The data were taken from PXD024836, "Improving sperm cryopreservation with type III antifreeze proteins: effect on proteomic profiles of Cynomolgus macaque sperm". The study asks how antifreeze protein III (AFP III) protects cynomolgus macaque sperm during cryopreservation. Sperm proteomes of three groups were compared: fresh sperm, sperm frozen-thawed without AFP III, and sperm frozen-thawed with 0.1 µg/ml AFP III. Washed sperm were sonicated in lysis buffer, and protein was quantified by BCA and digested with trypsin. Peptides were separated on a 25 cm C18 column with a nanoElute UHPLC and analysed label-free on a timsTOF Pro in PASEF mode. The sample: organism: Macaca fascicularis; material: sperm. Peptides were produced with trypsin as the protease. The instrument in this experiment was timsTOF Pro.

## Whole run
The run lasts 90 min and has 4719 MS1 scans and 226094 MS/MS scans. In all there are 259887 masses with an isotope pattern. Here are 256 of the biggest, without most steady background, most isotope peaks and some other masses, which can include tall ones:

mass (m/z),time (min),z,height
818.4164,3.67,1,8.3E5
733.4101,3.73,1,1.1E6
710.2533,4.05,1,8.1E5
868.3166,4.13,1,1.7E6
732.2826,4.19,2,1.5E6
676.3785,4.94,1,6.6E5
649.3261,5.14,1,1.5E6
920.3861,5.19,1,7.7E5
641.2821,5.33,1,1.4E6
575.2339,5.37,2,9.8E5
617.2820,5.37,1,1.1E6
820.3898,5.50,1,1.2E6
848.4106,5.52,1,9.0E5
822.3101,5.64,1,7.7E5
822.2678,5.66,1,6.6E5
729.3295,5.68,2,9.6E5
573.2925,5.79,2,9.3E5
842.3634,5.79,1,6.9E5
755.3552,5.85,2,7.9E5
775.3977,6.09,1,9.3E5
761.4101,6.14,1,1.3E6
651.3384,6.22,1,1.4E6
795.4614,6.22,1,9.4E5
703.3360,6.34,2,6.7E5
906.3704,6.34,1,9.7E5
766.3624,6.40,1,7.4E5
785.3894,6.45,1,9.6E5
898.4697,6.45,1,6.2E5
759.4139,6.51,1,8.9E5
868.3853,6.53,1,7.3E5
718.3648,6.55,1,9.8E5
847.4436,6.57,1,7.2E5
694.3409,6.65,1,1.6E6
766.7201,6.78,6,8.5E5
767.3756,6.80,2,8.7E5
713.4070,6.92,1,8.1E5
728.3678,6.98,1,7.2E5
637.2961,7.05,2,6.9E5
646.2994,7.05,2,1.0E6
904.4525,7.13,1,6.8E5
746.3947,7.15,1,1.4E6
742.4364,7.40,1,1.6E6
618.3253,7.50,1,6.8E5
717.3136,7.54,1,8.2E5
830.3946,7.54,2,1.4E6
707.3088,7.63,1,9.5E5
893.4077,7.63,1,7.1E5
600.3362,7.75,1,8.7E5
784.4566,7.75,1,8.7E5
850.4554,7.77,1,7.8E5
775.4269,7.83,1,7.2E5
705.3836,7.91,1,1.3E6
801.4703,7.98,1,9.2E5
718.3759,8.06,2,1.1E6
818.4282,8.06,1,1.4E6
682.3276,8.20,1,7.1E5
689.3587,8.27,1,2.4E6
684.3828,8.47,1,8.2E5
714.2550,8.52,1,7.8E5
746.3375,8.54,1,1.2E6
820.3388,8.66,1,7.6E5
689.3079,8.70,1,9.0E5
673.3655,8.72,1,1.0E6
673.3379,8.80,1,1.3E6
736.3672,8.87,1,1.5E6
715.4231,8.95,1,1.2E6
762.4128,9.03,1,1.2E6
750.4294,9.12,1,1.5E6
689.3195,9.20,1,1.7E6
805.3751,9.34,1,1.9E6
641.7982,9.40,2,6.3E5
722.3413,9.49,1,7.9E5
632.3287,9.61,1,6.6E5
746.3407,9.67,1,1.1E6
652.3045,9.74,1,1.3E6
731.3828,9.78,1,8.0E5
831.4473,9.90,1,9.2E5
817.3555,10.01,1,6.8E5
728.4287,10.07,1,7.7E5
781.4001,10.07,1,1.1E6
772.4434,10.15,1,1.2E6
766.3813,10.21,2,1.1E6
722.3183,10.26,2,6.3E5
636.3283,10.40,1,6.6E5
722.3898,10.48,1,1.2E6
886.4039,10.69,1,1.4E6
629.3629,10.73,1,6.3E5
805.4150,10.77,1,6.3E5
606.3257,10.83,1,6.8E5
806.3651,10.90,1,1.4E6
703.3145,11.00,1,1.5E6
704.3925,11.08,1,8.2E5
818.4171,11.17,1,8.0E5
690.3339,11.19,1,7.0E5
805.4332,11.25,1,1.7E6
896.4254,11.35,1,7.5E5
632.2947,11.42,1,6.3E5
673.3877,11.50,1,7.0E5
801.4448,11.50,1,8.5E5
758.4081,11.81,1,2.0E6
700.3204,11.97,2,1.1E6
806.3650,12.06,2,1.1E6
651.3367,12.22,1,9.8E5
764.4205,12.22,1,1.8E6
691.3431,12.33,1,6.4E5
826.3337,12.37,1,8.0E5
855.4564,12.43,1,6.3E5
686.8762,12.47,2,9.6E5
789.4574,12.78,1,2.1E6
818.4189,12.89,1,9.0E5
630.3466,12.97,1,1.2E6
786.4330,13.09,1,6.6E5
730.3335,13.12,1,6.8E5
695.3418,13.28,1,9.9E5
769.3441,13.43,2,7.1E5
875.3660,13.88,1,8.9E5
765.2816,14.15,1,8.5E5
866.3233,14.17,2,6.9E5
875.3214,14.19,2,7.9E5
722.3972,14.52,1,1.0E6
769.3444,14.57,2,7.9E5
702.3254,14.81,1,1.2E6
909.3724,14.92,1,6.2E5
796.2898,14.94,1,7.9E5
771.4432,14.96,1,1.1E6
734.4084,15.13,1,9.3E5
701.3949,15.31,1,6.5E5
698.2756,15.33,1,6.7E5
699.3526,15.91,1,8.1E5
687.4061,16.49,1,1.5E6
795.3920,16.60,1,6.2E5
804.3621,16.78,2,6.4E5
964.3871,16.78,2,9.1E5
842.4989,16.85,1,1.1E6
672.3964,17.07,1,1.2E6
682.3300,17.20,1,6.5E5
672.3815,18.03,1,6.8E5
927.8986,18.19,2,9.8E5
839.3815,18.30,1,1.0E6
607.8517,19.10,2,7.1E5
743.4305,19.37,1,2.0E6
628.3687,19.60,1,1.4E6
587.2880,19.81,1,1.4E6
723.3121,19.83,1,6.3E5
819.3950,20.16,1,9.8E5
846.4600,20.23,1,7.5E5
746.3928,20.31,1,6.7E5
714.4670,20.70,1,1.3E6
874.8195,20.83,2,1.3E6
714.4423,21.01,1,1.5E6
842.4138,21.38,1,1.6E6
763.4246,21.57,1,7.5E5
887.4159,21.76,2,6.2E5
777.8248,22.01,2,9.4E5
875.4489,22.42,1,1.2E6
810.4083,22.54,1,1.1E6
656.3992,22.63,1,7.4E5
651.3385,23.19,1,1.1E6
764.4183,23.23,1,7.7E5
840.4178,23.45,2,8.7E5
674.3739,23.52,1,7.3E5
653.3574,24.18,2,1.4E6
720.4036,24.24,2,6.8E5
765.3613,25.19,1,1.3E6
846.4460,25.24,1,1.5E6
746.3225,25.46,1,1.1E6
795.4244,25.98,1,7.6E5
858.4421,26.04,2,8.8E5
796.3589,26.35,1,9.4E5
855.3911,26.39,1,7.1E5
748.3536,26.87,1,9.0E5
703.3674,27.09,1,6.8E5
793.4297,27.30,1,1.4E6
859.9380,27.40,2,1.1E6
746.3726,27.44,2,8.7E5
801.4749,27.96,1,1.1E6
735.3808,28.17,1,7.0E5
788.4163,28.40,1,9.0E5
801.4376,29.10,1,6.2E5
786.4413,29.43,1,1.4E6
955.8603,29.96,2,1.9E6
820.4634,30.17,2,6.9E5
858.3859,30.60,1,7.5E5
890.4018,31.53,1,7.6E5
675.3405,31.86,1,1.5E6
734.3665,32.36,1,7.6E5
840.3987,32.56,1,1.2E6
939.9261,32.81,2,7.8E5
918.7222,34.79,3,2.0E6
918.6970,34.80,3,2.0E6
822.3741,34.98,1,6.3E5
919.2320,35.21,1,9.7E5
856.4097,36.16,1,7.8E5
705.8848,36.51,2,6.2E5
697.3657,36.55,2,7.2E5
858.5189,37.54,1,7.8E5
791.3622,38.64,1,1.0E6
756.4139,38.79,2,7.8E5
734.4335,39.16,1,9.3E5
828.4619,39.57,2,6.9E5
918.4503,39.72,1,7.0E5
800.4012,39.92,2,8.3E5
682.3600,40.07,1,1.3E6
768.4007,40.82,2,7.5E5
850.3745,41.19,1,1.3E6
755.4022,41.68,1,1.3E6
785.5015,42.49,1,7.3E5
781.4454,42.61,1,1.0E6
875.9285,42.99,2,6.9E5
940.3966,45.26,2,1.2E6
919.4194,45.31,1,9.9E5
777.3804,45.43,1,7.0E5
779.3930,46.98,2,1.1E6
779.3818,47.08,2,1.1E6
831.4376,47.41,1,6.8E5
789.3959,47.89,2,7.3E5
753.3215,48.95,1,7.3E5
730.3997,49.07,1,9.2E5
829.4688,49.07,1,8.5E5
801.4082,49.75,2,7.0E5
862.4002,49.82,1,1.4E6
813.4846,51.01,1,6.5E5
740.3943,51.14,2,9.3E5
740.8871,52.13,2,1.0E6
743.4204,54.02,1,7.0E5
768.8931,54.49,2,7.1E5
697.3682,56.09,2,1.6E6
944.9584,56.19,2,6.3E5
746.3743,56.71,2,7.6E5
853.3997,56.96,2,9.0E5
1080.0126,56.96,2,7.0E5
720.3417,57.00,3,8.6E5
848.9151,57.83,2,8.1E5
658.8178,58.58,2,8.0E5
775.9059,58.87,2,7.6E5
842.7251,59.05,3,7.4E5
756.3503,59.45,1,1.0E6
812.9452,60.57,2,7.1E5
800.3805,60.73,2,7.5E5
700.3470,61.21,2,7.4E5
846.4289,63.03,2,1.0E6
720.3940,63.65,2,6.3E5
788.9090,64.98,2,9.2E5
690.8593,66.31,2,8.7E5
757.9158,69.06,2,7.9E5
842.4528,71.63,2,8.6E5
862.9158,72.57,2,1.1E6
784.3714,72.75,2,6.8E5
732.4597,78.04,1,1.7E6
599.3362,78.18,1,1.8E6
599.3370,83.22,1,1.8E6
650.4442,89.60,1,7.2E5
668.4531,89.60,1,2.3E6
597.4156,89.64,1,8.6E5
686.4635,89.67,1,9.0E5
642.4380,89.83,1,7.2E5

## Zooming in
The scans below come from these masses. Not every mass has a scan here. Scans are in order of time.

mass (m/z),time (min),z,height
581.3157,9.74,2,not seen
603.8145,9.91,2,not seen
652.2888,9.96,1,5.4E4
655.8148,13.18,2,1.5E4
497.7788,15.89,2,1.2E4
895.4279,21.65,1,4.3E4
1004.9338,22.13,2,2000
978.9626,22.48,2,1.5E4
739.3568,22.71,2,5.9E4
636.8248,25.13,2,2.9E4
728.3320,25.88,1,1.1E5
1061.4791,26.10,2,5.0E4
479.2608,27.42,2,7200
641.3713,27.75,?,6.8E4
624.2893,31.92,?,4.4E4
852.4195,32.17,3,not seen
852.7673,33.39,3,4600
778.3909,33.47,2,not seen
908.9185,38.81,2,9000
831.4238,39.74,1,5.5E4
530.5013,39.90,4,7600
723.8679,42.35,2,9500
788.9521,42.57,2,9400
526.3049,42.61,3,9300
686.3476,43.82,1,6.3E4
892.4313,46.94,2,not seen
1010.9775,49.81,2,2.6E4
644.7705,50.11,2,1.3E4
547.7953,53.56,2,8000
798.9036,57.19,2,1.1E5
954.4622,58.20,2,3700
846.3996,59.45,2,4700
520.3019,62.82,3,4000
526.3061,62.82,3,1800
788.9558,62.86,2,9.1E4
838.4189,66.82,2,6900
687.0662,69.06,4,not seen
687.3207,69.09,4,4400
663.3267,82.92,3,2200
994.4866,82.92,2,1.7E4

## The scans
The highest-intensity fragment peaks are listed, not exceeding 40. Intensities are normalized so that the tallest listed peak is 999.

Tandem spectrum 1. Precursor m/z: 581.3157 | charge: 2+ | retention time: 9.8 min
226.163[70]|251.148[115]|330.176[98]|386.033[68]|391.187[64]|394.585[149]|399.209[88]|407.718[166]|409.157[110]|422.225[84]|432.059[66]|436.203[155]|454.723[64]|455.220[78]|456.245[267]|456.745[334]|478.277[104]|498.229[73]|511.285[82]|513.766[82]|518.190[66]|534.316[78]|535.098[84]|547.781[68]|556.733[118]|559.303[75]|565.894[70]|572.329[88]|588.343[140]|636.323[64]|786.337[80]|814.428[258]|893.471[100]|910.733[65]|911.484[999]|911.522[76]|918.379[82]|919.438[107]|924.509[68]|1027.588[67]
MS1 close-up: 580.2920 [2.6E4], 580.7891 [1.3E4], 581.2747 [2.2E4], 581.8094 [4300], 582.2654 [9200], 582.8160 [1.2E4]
Best hit: HLPPEQLATR
Estimated probability: 60%
Not ruled out: anything else - 40%
Ions assigned:
b2	251.148
y3-NH3	330.176
y7-NH3(2+)	399.209
y7(2+)	407.718
y8(2+)	456.245
y5	588.343
internal PPEQLA	636.323
y7	814.428
y8-H2O	893.471
y8	911.484

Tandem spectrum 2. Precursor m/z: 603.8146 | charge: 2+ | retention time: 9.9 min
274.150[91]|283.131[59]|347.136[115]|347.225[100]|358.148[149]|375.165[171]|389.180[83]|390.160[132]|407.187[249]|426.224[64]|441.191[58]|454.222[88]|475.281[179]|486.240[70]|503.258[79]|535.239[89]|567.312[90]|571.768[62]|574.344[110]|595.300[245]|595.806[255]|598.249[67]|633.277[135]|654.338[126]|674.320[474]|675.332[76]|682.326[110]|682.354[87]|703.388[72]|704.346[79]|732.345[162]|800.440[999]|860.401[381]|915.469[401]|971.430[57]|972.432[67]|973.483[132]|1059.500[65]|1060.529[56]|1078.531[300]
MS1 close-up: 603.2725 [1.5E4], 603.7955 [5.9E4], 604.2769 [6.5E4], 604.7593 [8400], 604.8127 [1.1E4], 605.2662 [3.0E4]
Best hit: KYDPEVQLSK
Estimated probability: 99%
Not ruled out: none in contention
Ions assigned:
b2-H2O	274.150
y3	347.225
b3-H2O	389.180
b3-NH3	390.160
b3	407.187
internal DPEV	441.191
internal PEVQ	454.222
y4	475.281
y5	574.344
prec-NH3(2+)	595.300
prec-NH3(2+) iso1	595.806
b5	633.277
internal PEVQLS	654.338
y6	703.388
b6	732.345
y7	800.440
b7	860.401
y8	915.469
b8	973.483
b9	1060.529
y9	1078.531

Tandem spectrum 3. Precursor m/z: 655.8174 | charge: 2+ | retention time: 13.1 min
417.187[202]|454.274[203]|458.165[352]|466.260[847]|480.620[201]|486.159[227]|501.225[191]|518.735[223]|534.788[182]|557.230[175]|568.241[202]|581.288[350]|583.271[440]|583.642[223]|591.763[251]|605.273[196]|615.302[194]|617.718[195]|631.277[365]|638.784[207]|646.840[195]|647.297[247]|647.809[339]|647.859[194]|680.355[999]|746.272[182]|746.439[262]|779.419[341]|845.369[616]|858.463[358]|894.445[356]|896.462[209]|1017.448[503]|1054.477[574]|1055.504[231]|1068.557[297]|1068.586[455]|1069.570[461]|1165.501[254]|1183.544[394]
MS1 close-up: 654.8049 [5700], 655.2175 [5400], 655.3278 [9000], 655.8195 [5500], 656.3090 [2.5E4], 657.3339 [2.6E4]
Best hit: KQC(cam)DVVDTAFK
Estimated probability: 99%
Not ruled out: none in contention
Ions assigned:
b3	417.187
y4	466.260
y9-H2O(2+)	518.735
y5	581.288
y10(2+)	591.763
b5	631.277
prec-NH3(2+)	647.297
y6	680.355
y7	779.419
b7	845.369
y8	894.445
b9	1017.448
y9	1054.477
y10-NH3	1165.501

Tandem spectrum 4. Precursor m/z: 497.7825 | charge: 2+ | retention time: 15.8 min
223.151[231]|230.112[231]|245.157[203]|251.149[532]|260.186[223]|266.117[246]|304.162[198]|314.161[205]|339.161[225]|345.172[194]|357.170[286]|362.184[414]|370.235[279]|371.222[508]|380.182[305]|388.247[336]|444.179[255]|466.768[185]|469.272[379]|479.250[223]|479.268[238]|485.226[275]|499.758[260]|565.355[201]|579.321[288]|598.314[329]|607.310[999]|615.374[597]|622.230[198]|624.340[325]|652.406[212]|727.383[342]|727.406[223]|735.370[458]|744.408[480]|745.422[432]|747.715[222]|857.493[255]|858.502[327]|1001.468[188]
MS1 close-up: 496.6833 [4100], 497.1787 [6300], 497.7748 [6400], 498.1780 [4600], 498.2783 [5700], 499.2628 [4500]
Best hit: HLEVQQLK
Estimated probability: 50%
Not ruled out: HIEVQQLK - 50%
These differ only by I and L, which have the same mass.
Ions assigned for the first candidate:
a2	223.151
b2	251.149
b5(2+)	304.162
internal EVQ-H2O	339.161
internal EVQ	357.170
b3-H2O	362.184
y3-NH3	371.222
b3	380.182
y3	388.247
internal VQQL	469.272
b4	479.268
internal EVQQ	485.226
a5	579.321
b5	607.310
y5	615.374
y6-NH3	727.406
b6	735.370
y6	744.408
y7	857.493

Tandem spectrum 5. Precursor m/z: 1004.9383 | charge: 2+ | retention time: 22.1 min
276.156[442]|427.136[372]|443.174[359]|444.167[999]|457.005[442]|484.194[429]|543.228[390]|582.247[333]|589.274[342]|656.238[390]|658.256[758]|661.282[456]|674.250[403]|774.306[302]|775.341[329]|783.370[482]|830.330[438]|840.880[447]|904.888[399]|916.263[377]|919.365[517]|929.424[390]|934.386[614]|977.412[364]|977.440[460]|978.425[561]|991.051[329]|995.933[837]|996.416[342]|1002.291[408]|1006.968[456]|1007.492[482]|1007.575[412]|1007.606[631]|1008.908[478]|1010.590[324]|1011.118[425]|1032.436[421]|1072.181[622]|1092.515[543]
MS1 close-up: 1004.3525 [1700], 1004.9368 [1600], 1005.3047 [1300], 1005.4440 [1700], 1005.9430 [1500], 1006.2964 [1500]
Best hit: AEQDVDNFLAENHSYEK
Estimated probability: 90%
Not ruled out: none in contention
Ions assigned:
y2	276.156
b4	444.167
b6	658.256
y13(2+)	783.370
y14(2+)	840.880
b8	919.365
y8	977.440
prec-H2O(2+)	995.933
prec-NH3(2+)	996.416

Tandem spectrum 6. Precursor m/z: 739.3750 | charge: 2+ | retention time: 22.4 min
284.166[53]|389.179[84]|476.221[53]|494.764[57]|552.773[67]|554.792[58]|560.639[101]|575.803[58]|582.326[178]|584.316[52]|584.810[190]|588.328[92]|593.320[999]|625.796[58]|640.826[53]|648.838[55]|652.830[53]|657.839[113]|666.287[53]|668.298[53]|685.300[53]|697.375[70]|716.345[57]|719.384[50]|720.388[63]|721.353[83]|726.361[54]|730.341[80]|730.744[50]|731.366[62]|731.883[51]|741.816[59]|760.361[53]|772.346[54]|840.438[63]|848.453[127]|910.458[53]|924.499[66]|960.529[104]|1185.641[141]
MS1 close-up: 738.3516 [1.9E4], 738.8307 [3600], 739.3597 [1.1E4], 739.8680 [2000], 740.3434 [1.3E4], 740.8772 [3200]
Best hit: YEPQLQHHVAQK
Estimated probability: 85%
Not ruled out: anything else - 15%
Ions assigned:
y5	582.326
y10-NH3(2+)	584.810
y10(2+)	593.320
y11-H2O(2+)	648.838
y11(2+)	657.839
y6	719.384
y8	960.529
y10	1185.641

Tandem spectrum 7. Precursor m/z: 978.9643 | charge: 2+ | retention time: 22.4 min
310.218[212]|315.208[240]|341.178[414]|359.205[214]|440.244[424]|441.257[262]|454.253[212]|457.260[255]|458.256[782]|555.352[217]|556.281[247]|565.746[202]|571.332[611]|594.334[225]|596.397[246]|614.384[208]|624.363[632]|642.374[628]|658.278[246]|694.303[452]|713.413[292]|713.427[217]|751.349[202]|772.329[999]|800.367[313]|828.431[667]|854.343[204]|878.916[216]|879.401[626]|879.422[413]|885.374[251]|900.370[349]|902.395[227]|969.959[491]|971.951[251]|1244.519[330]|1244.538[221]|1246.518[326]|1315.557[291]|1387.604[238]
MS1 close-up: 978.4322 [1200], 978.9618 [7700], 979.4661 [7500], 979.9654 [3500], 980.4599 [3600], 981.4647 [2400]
Best hit: TVASVLAADTQQC(cam)GDGVHK
Estimated probability: 90%
Not ruled out: none in contention
Ions assigned:
b4-H2O	341.178
b5-H2O	440.244
b5	458.256
b6	571.332
a7	614.384
b7-H2O	624.363
b7	642.374
y12(2+)	658.278
b8	713.413
y7	772.329
b9	828.431
y17(2+)	878.916
y17(2+) iso1	879.422
prec-H2O(2+)	969.959
y11	1244.538
y12	1315.557

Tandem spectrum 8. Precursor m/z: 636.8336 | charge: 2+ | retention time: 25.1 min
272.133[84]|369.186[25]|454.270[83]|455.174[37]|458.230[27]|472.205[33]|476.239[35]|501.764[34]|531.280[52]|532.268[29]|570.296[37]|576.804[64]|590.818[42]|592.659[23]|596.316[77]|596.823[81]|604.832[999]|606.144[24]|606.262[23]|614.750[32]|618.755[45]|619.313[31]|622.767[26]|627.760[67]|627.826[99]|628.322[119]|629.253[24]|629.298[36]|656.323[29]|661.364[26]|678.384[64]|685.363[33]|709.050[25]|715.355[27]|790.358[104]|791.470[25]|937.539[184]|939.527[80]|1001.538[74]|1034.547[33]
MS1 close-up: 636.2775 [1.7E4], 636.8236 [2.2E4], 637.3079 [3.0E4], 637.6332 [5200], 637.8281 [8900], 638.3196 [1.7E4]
Best hit: RDPIM(ox)ILQDR
Estimated probability: 90%
Not ruled out: none in contention
Ions assigned:
b2	272.133
b3	369.186
y4	531.280
prec-CH4SO(2+)	604.832
prec-H2O(2+)	627.826
prec-NH3(2+)	628.322
b5	629.298
b6-CH4SO	678.384
b7-CH4SO	791.470
y8-CH4SO	937.539
y8	1001.538

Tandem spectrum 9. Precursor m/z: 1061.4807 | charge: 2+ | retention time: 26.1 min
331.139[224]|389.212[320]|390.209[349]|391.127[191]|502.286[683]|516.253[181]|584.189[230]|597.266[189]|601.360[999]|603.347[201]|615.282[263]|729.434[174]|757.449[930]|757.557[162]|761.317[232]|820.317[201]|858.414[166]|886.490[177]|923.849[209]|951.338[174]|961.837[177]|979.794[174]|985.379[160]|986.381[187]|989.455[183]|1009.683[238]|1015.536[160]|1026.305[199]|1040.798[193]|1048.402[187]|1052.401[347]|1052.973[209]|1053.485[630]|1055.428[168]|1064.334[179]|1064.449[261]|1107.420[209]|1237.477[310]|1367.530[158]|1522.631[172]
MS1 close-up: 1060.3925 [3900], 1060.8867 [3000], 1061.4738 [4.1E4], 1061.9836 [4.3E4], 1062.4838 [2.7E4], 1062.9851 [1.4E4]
Best hit: SSTINEEDGSSEEGVVINAGK
Estimated probability: 90%
Not ruled out: none in contention
Ions assigned:
y4	389.212
y5	502.286
y6	601.360
y8	757.449
b7	761.317
y9	886.490
y10	1015.536
prec-NH3(2+)	1052.973
b11	1107.420

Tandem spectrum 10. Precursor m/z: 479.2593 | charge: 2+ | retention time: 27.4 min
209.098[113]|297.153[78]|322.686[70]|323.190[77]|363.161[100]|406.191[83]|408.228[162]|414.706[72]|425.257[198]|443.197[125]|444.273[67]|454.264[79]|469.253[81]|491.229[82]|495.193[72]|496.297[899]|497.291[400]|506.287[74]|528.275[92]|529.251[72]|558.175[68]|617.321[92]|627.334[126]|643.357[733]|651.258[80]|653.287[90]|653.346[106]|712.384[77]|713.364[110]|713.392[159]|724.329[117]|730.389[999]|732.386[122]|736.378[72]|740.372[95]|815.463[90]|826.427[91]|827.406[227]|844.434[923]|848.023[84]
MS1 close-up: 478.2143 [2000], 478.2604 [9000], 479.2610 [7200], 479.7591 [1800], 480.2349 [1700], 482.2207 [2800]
Best hit: LNSFAHLR
Estimated probability: 99%
Not ruled out: none in contention
Ions assigned:
b3-H2O	297.153
y3-NH3	408.228
y3	425.257
internal SFAH	443.197
internal FAHL	469.253
y4	496.297
y5	643.357
b6-NH3	653.287
y6-H2O	712.384
y6-NH3	713.364
y6	730.389
y7-H2O	826.427
y7-NH3	827.406
y7	844.434

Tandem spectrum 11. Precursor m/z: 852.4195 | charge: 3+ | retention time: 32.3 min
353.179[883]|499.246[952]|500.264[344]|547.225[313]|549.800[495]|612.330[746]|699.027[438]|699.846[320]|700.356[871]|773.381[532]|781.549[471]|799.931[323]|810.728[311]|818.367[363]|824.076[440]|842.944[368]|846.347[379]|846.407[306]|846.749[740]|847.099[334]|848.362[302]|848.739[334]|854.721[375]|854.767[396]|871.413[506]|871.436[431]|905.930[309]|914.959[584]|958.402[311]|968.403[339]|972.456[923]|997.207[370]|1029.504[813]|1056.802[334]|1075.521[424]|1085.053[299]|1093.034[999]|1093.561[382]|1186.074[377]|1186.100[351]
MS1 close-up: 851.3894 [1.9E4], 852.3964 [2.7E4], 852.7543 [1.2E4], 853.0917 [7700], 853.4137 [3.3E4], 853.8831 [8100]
Best hit: SPSVQIDSGSSIPSDQRPSVQIDR
Estimated probability: 90%
Not ruled out: none in contention
Ions assigned:
b4-H2O	353.179
b5	499.246
y9(2+)	549.800
b6	612.330
y6-NH3	700.356
y15(2+)	842.944
prec-H2O(3+)	846.407
prec-NH3(3+)	846.749
b9	871.413
y16(2+)	871.436
y17-H2O(2+)	905.930
y17(2+)	914.959
y18(2+)	972.456
y20(2+)	1093.034
y22(2+)	1186.100

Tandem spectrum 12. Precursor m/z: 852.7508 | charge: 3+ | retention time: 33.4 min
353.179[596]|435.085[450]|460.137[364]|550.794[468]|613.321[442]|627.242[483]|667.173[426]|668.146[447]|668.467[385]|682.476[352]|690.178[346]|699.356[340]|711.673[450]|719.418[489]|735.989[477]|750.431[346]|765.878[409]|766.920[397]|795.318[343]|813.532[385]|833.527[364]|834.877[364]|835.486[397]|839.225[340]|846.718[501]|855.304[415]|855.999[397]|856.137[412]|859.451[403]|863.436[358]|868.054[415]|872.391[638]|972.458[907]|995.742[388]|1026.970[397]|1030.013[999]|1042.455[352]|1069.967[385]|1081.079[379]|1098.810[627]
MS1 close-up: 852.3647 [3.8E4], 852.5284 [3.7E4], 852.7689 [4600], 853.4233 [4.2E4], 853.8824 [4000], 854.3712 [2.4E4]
Best hit: none found

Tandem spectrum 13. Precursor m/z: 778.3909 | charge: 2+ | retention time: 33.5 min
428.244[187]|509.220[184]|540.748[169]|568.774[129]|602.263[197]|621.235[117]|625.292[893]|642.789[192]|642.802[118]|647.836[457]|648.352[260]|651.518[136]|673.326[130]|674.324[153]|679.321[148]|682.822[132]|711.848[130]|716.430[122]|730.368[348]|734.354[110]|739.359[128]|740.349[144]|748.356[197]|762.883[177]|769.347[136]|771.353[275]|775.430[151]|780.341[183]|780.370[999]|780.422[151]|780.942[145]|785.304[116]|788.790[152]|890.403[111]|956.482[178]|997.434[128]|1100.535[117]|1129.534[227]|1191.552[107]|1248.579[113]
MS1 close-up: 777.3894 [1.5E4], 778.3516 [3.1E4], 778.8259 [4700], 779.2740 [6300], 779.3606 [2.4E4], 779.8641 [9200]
Best hit: PPLPAC(cam)EYSLPSPK
Estimated probability: 45%
Not ruled out: anything else - 55%
Ions assigned:
y4	428.244
y9(2+)	540.748
b9-H2O	997.434
y11	1248.579

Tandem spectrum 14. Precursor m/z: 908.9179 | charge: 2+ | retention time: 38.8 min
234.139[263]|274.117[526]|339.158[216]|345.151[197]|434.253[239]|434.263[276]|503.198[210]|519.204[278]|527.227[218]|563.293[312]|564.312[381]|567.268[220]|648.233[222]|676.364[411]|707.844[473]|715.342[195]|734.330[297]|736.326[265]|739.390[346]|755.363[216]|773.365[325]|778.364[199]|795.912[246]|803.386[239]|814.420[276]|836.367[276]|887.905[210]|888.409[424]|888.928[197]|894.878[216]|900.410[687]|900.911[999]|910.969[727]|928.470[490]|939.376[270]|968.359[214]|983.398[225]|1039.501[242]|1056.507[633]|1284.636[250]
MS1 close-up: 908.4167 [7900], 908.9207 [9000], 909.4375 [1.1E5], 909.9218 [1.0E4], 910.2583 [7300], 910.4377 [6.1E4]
Best hit: C(cam)LEMNLQDHIESISK
Estimated probability: 90%
Not ruled out: none in contention
Ions assigned:
y2	234.139
b2	274.117
y4	434.263
y5	563.293
b5	648.233
y12(2+)	707.844
prec-NH3(2+)	900.410
prec-NH3(2+) iso1	900.911
y8	928.470
y9-NH3	1039.501
y9	1056.507

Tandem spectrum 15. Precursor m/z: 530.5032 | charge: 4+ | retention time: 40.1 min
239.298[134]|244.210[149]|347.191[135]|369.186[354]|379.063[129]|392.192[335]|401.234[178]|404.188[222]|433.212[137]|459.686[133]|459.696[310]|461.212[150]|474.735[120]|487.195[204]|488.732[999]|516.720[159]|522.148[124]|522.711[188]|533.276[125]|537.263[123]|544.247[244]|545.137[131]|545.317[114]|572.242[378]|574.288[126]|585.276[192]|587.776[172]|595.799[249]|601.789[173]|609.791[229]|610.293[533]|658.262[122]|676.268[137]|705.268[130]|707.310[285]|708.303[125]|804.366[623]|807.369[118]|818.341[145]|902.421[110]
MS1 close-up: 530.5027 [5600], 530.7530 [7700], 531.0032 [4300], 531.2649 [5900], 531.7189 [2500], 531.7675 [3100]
Best hit: unassigned

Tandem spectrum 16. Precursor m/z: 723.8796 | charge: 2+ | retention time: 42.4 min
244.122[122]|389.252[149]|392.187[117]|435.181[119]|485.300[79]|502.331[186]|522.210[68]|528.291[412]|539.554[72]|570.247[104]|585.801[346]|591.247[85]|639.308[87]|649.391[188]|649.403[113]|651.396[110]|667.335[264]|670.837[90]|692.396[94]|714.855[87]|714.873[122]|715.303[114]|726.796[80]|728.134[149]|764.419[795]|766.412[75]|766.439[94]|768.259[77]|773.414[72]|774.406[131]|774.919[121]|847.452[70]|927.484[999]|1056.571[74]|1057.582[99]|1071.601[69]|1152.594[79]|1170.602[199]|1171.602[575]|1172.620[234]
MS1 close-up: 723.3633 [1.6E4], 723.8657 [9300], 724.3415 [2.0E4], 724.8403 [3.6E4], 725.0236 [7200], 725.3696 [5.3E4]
Best hit: LYDKYDFLITR
Estimated probability: 99%
Not ruled out: none in contention
Ions assigned:
y3	389.252
b3	392.187
y4-NH3	485.300
y4	502.331
internal DKYD	522.210
y8(2+)	528.291
internal YDKY	570.247
y9(2+)	585.801
y5	649.403
y10(2+)	667.335
prec-H2O(2+)	714.873
y6	764.419
y7	927.484
y9-H2O	1152.594
y9	1170.602
b9	1171.602

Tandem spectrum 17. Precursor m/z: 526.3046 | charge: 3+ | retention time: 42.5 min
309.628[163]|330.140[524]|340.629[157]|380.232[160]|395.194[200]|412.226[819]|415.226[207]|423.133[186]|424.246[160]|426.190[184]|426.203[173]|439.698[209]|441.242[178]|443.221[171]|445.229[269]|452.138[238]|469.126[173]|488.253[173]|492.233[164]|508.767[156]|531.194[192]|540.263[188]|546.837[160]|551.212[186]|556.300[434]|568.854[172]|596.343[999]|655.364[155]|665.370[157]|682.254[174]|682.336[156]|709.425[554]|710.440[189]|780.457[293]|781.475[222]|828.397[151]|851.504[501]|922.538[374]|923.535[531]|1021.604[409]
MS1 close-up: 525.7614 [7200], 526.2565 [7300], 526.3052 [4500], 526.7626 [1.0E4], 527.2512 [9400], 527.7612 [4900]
Best hit: ISNQLVAAALALHQK
Estimated probability: 99%
Not ruled out: none in contention
Ions assigned:
y3-NH3	395.194
y3	412.226
a4	415.226
b4-NH3	426.203
b4	443.221
b5	556.300
y5	596.343
b6	655.364
y6	709.425
y7	780.457
y8	851.504
y9	922.538
y10	1021.604

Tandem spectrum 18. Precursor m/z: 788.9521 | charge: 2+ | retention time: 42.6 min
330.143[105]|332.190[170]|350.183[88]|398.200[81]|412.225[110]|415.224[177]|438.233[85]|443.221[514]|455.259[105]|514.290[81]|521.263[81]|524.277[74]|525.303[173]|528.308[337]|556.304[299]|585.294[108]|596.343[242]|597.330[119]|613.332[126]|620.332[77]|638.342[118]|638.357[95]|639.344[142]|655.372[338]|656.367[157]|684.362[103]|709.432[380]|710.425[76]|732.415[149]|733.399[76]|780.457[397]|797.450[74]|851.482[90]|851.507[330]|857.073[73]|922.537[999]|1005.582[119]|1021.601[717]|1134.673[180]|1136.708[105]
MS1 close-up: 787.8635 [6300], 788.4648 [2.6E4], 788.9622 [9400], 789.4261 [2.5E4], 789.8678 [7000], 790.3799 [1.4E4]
Same neutral mass as scan 17, at another charge and at about the same time. The peaks in common include that scan's b5, b6, y3, y5, y6, y8, y9 and y10.
Best hit: ISNQLVAAALALHQK
Estimated probability: 99%
Not ruled out: none in contention
Ions assigned:
y3	412.225
a4	415.224
b4	443.221
internal NQLV	455.259
y4	525.303
a5	528.308
b5	556.304
y5	596.343
b6-NH3	638.357
b6	655.372
y6	709.432
y14(2+)	732.415
prec-NH3(2+)	780.457
b8	797.450
y8	851.507
y9	922.537
y10	1021.601
y11	1134.673

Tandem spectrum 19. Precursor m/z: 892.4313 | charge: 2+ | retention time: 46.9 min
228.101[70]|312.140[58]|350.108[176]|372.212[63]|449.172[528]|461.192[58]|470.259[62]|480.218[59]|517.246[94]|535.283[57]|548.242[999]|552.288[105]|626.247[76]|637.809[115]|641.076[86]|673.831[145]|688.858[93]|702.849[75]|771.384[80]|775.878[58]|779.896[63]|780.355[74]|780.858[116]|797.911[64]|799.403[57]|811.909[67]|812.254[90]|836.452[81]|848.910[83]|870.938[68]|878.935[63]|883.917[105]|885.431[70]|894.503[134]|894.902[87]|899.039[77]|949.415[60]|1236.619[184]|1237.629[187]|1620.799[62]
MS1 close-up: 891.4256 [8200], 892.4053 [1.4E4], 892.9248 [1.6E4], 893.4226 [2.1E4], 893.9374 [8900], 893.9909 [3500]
Best hit: HN(-nh3)DVVPTMAQGVIEYK
Estimated probability: 35%
Not ruled out: anything else - 65%
Ions assigned:
b3	350.108
b4	449.172
y4-NH3	535.283
b5	548.242
y4	552.288
y7	836.452
prec-NH3(2+)	883.917
y11	1236.619
y11 iso1	1237.629

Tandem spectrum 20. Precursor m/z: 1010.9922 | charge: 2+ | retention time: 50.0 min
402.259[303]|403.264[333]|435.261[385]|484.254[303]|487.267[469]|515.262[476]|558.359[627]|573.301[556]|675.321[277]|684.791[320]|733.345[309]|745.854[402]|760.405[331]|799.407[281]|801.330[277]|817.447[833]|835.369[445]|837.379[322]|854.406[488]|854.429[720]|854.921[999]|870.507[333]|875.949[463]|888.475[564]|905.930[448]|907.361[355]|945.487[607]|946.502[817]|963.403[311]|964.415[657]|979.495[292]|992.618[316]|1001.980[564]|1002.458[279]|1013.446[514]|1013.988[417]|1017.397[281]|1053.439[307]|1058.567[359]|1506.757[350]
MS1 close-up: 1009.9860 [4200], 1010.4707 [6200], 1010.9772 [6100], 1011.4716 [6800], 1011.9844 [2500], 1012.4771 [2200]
Best hit: C(cam)IGAIAM(ox)TELGAGSDLQGIK
Estimated probability: 90%
Not ruled out: none in contention
Ions assigned:
a5	487.267
b5	515.262
y5	558.359
b7	733.345
y7	760.405
y8	817.447
y9	888.475
y10	945.487
y11	1058.567
y15	1506.757

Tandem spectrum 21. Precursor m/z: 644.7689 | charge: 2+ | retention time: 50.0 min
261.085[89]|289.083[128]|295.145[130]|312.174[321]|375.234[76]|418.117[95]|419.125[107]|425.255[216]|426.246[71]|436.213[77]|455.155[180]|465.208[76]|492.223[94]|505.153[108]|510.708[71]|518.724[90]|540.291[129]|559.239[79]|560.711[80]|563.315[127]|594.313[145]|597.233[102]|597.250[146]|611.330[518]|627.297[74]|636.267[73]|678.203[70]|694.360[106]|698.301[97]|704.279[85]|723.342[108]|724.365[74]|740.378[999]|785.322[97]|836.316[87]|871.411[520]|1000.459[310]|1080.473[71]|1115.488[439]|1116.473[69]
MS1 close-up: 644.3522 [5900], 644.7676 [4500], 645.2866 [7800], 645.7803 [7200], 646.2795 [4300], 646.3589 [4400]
Best hit: (ac)-MDEMEWIHR
Estimated probability: 99%
Not ruled out: none in contention
Ions assigned:
a2	261.085
b2	289.083
y2-NH3	295.145
y2	312.174
b3	418.117
y3	425.255
y6(2+)	436.213
y7-NH3(2+)	492.223
internal DEME	505.153
y4-NH3	594.313
y4	611.330
prec-NH3(2+)	636.267
b5	678.203
y5-NH3	723.342
y5	740.378
y6	871.411
y7	1000.459
y8	1115.488

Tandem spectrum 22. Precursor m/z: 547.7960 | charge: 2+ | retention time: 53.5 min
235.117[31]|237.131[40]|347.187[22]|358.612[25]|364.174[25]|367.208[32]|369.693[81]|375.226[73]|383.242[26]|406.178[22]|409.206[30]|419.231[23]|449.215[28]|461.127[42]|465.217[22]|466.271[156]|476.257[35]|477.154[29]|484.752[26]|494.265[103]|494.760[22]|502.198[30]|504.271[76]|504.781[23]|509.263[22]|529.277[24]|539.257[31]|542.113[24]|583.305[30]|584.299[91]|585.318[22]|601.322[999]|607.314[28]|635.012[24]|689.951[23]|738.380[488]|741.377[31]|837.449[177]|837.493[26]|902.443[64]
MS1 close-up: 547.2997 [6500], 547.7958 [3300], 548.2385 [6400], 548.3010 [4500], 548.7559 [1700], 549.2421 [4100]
Best hit: SGIVHPELSR
Estimated probability: 45%
Not ruled out: SGLVHPELSR - 45%
These differ only by I and L, which have the same mass.
Ions assigned for the first candidate:
internal HP	235.117
internal VH	237.131
y6(2+)	369.693
y3	375.226
y7(2+)	419.231
a5	466.271
b5-H2O	476.257
b5	494.265
y4	504.271
y5-NH3	584.299
y5	601.322
y6	738.380
y7	837.449

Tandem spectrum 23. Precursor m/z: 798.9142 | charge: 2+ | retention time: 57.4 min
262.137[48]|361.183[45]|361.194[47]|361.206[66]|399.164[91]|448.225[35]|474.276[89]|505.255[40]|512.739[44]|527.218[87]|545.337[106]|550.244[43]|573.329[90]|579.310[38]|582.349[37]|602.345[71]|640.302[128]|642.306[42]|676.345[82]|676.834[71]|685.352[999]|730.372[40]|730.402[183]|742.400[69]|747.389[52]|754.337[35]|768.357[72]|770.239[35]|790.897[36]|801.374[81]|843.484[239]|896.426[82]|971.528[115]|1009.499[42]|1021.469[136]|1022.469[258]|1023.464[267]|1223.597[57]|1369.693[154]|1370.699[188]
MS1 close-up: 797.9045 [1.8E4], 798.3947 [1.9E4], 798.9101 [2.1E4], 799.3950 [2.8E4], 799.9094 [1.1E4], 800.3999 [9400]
Best hit: NLPDWQLQQLVDK
Estimated probability: 99%
Not ruled out: none in contention
Ions assigned:
y2	262.137
y3	361.206
internal PDW	399.164
internal PDWQ	527.218
y9(2+)	579.310
y5	602.345
internal PDWQL	640.302
y11-H2O(2+)	676.345
y11-NH3(2+)	676.834
y11(2+)	685.352
y6	730.402
b6	754.337
internal PDWQLQ	768.357
y7	843.484
y11	1369.693
y11 iso1	1370.699

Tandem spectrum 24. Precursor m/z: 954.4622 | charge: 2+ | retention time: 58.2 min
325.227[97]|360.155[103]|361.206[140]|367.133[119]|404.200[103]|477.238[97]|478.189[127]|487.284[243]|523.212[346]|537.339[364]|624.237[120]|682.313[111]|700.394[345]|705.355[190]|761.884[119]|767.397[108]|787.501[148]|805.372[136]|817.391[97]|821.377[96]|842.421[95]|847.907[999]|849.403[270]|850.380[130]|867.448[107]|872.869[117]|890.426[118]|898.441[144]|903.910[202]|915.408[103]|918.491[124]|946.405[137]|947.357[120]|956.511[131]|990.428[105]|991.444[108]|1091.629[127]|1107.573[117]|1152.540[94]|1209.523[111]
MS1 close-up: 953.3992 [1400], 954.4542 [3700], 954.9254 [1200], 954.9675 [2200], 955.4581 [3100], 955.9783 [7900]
Best hit: NVPILYFAGDDEGIQEK
Estimated probability: 50%
Not ruled out: anything else - 50%
Ions assigned:
internal PILY	487.284
b5	537.339
b6	700.394
y15(2+)	847.907
y8-H2O	915.408
b8	918.491
y9	990.428

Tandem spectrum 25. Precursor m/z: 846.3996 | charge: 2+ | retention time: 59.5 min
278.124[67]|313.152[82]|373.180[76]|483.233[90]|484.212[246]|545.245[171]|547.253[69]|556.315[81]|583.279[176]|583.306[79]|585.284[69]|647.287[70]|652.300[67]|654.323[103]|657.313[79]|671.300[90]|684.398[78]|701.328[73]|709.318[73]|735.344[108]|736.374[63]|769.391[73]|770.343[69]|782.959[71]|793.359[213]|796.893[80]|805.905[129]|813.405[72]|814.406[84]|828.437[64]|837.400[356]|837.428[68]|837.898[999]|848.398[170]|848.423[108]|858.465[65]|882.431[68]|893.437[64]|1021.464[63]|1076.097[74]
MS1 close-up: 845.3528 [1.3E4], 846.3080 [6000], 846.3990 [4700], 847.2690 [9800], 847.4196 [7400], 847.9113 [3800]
Best hit: QPFQVAEVFTGHM(ox)GK
Estimated probability: 55%
Not ruled out: anything else - 45%
Ions assigned:
b3	373.180
b4-H2O	483.233
b4-NH3	484.212
y5	545.245
b5-NH3	583.279
b6-NH3	654.323
y7	793.359
y8-CH4SO	828.437
prec-H2O(2+)	837.400
prec-NH3(2+)	837.898
b8-NH3	882.431
y9	1021.464

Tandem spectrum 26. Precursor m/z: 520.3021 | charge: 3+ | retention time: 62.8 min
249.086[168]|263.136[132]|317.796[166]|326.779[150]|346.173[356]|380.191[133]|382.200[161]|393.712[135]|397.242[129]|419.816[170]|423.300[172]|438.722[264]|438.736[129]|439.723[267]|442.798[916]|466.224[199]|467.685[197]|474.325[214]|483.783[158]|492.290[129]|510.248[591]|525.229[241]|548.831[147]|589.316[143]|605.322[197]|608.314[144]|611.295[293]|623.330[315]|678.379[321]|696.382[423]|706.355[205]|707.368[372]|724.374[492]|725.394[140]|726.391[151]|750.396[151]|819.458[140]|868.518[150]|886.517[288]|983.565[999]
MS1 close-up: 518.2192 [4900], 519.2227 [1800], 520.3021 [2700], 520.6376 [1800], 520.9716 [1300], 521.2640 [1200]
Best hit: VYVTLPET(-h2o)TVTLLK
Estimated probability: 15%
Not ruled out: VYVTLPETT(-h2o)VTLLK - 15%; VYVTLPE(-h2o)TTVTLLK - 10%; anything else - 60%
These differ only in where the modification sits.
Ions assigned for the first candidate:
b2	263.136
y4	474.325
y9-NH3(2+)	483.783
y9(2+)	492.290
internal PET(-h2o)TV	510.248
y10(2+)	548.831
internal PET(-h2o)TVT	611.295
y8-H2O	868.518
y8	886.517
y9	983.565

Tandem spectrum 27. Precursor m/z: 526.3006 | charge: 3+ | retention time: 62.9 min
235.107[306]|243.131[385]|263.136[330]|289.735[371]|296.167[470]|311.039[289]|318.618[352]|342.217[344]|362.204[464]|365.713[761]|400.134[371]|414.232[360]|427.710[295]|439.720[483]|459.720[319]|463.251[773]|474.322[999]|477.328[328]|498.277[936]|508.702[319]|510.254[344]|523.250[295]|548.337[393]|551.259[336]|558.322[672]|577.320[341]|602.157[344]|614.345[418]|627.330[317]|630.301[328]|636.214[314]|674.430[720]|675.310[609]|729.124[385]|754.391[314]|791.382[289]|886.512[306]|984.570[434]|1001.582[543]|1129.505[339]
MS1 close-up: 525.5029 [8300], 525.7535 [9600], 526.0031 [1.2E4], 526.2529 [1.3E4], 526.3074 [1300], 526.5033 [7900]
Best hit: VYVTLPETTVTLLK
Estimated probability: 90%
Not ruled out: none in contention
Ions assigned:
b2	263.136
b3	362.204
b4	463.251
y4	474.322
b5-H2O	558.322
y6	674.430
y8-H2O	886.512
y9-NH3	984.570
y9	1001.582

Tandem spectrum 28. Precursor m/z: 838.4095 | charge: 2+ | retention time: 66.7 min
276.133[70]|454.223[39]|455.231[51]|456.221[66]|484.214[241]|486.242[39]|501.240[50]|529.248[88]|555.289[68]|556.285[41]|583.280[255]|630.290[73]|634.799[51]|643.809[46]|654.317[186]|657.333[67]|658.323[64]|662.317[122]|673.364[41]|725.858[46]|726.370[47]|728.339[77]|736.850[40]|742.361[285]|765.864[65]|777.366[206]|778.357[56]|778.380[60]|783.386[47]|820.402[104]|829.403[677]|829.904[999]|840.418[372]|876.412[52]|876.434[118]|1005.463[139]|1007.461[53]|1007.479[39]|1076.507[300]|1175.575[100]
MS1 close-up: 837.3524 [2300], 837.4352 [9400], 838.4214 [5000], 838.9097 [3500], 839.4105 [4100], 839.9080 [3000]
Best hit: QPFQVAEVFTGHMGK
Estimated probability: 99%
Not ruled out: none in contention
Ions assigned:
internal FQ	276.133
b4-NH3	484.214
b4	501.240
y5	529.248
b5-NH3	583.280
y6	630.290
y12-NH3(2+)	643.809
b6-NH3	654.317
b12-H2O(2+)	662.317
y13(2+)	725.858
b13-NH3(2+)	728.339
b13(2+)	736.850
y14-NH3(2+)	765.864
y7	777.366
prec-H2O(2+)	829.403
prec-NH3(2+)	829.904
y8	876.434
y9	1005.463
y10	1076.507
y11	1175.575

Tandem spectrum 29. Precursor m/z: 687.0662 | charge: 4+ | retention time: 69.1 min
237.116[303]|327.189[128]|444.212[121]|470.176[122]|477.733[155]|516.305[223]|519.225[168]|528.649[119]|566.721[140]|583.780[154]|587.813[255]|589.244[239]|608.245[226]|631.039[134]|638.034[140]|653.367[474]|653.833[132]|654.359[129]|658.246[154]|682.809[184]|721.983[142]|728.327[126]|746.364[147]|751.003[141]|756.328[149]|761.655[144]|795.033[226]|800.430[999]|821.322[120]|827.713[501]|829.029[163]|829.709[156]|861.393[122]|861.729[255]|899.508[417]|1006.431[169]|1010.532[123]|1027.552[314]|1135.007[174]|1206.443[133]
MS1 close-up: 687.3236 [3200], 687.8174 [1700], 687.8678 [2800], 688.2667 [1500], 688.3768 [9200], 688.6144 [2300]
Best hit: YTTLSC(cam)RPC(cam)DEGMFQVFHDLLR
Estimated probability: 90%
Not ruled out: none in contention
Ions assigned:
a2	237.116
y5(2+)	327.189
y4	516.305
y9(2+)	587.813
y5	653.367
prec-NH3(4+)	682.809
y12(2+)	746.364
y18(3+)	756.328
y6	800.430
y20(3+)	827.713
y21(3+)	861.393
y21(3+) iso1	861.729
y7	899.508
y8-NH3	1010.532
y8	1027.552

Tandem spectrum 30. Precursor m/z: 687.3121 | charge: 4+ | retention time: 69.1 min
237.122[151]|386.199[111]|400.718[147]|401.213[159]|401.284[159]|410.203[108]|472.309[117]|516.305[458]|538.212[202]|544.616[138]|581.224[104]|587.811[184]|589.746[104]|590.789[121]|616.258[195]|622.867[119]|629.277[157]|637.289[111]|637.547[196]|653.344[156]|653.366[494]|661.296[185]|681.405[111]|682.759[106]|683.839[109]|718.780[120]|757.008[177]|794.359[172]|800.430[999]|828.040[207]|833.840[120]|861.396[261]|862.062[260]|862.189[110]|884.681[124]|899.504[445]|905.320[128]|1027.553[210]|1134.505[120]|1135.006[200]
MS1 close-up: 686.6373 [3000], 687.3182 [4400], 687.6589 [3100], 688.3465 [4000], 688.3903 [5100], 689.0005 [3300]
Best hit: YTTLSC(cam)RPC(cam)DEGMFQVFHDLLR at M+1
Estimated probability: 85%
Not ruled out: anything else - 15%
Ions assigned:
a2	237.122
y6(2+)	400.718
y3	401.284
y4	516.305
y9(2+)	587.811
y10(2+)	653.344
y5	653.366
y6	800.430
y21(3+)	861.396
y7	899.504
y8	1027.553

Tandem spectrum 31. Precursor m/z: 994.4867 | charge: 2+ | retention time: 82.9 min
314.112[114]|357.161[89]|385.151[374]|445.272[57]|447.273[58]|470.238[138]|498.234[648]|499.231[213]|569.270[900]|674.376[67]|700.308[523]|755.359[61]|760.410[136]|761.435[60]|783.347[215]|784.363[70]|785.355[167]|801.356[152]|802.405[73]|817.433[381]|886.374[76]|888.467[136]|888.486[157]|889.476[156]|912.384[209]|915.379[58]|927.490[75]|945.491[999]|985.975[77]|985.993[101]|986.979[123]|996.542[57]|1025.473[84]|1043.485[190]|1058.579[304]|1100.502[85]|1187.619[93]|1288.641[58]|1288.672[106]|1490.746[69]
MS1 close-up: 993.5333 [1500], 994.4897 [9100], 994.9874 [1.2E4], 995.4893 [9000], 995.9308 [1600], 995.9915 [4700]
Compared with scan 20, this peptide measures about 33.01 Da lighter. The peaks in common include scan 20's y7, y8, y9, y10 and y11.
Best hit: C(pyrocam)IGAIAMTELGAGSDLQGIK
Estimated probability: 70%
Not ruled out: anything else - 30%
Ions assigned:
b3	314.112
b4	385.151
y4	445.272
a5	470.238
b5	498.234
b6	569.270
b7	700.308
y7	760.410
b8-H2O	783.347
b8	801.356
y16(2+)	802.405
y8	817.433
y9	888.486
b9-H2O	912.384
y10-H2O	927.490
y10	945.491
prec-NH3(2+)	985.975
b10-H2O	1025.473
b10	1043.485
y11	1058.579
b11	1100.502
y12	1187.619
y13	1288.672
y15	1490.746

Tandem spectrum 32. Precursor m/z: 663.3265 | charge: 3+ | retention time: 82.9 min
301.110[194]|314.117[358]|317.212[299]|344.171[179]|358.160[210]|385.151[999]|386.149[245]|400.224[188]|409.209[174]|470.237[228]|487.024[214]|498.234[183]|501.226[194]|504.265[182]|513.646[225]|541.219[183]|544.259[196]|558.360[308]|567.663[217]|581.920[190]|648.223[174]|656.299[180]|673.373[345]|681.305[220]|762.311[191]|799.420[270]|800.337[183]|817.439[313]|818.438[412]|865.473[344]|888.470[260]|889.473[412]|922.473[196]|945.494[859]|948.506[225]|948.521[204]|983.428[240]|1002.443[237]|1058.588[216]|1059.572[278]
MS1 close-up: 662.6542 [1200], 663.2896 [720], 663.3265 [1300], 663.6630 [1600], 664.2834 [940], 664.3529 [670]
Best hit: C(pyrocam)IGAIAMTELGAGSDLQGIK
Estimated probability: 40%
Not ruled out: anything else - 60%
Ions assigned:
b3	314.117
y3	317.212
b4	385.151
y8-H2O(2+)	400.224
a5	470.237
b5	498.234
y5	558.360
y6	673.373
y8-H2O	799.420
y8	817.439
y9	888.470
y10	945.494
y11	1058.588

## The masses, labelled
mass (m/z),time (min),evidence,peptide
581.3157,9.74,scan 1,HLPPEQLATR (uncertain)
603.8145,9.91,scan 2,KYDPEVQLSK
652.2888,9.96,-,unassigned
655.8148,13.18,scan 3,KQC(cam)DVVDTAFK
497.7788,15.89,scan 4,HLEVQQLK (I or L uncertain)
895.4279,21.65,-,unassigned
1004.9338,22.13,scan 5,AEQDVDNFLAENHSYEK
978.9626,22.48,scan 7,TVASVLAADTQQC(cam)GDGVHK
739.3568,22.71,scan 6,YEPQLQHHVAQK
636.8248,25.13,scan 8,RDPIM(ox)ILQDR
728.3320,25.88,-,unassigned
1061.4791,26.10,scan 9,SSTINEEDGSSEEGVVINAGK
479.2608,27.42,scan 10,LNSFAHLR
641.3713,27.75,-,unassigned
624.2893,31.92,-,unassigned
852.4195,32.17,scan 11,SPSVQIDSGSSIPSDQRPSVQIDR
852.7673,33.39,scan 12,unassigned
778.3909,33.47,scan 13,PPLPAC(cam)EYSLPSPK (only a guess)
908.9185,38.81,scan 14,C(cam)LEMNLQDHIESISK
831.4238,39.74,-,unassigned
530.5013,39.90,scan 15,unassigned
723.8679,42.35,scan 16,LYDKYDFLITR
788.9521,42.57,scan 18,ISNQLVAAALALHQK
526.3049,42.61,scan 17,ISNQLVAAALALHQK
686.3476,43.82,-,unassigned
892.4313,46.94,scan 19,HN(-nh3)DVVPTMAQGVIEYK (only a guess)
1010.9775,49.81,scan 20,C(cam)IGAIAM(ox)TELGAGSDLQGIK
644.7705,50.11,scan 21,(ac)-MDEMEWIHR
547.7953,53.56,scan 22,SGIVHPELSR (I or L uncertain)
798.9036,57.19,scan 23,NLPDWQLQQLVDK
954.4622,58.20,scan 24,NVPILYFAGDDEGIQEK (only a guess)
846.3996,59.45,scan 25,QPFQVAEVFTGHM(ox)GK (uncertain)
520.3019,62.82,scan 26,VYVTLPET(-h2o)TVTLLK (only a guess)
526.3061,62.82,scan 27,VYVTLPETTVTLLK
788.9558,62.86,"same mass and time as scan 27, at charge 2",VYVTLPETTVTLLK
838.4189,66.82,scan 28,QPFQVAEVFTGHMGK
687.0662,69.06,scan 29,YTTLSC(cam)RPC(cam)DEGMFQVFHDLLR
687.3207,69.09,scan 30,YTTLSC(cam)RPC(cam)DEGMFQVFHDLLR at M+1
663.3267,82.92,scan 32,C(pyrocam)IGAIAMTELGAGSDLQGIK (only a guess)
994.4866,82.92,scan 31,C(pyrocam)IGAIAMTELGAGSDLQGIK (uncertain)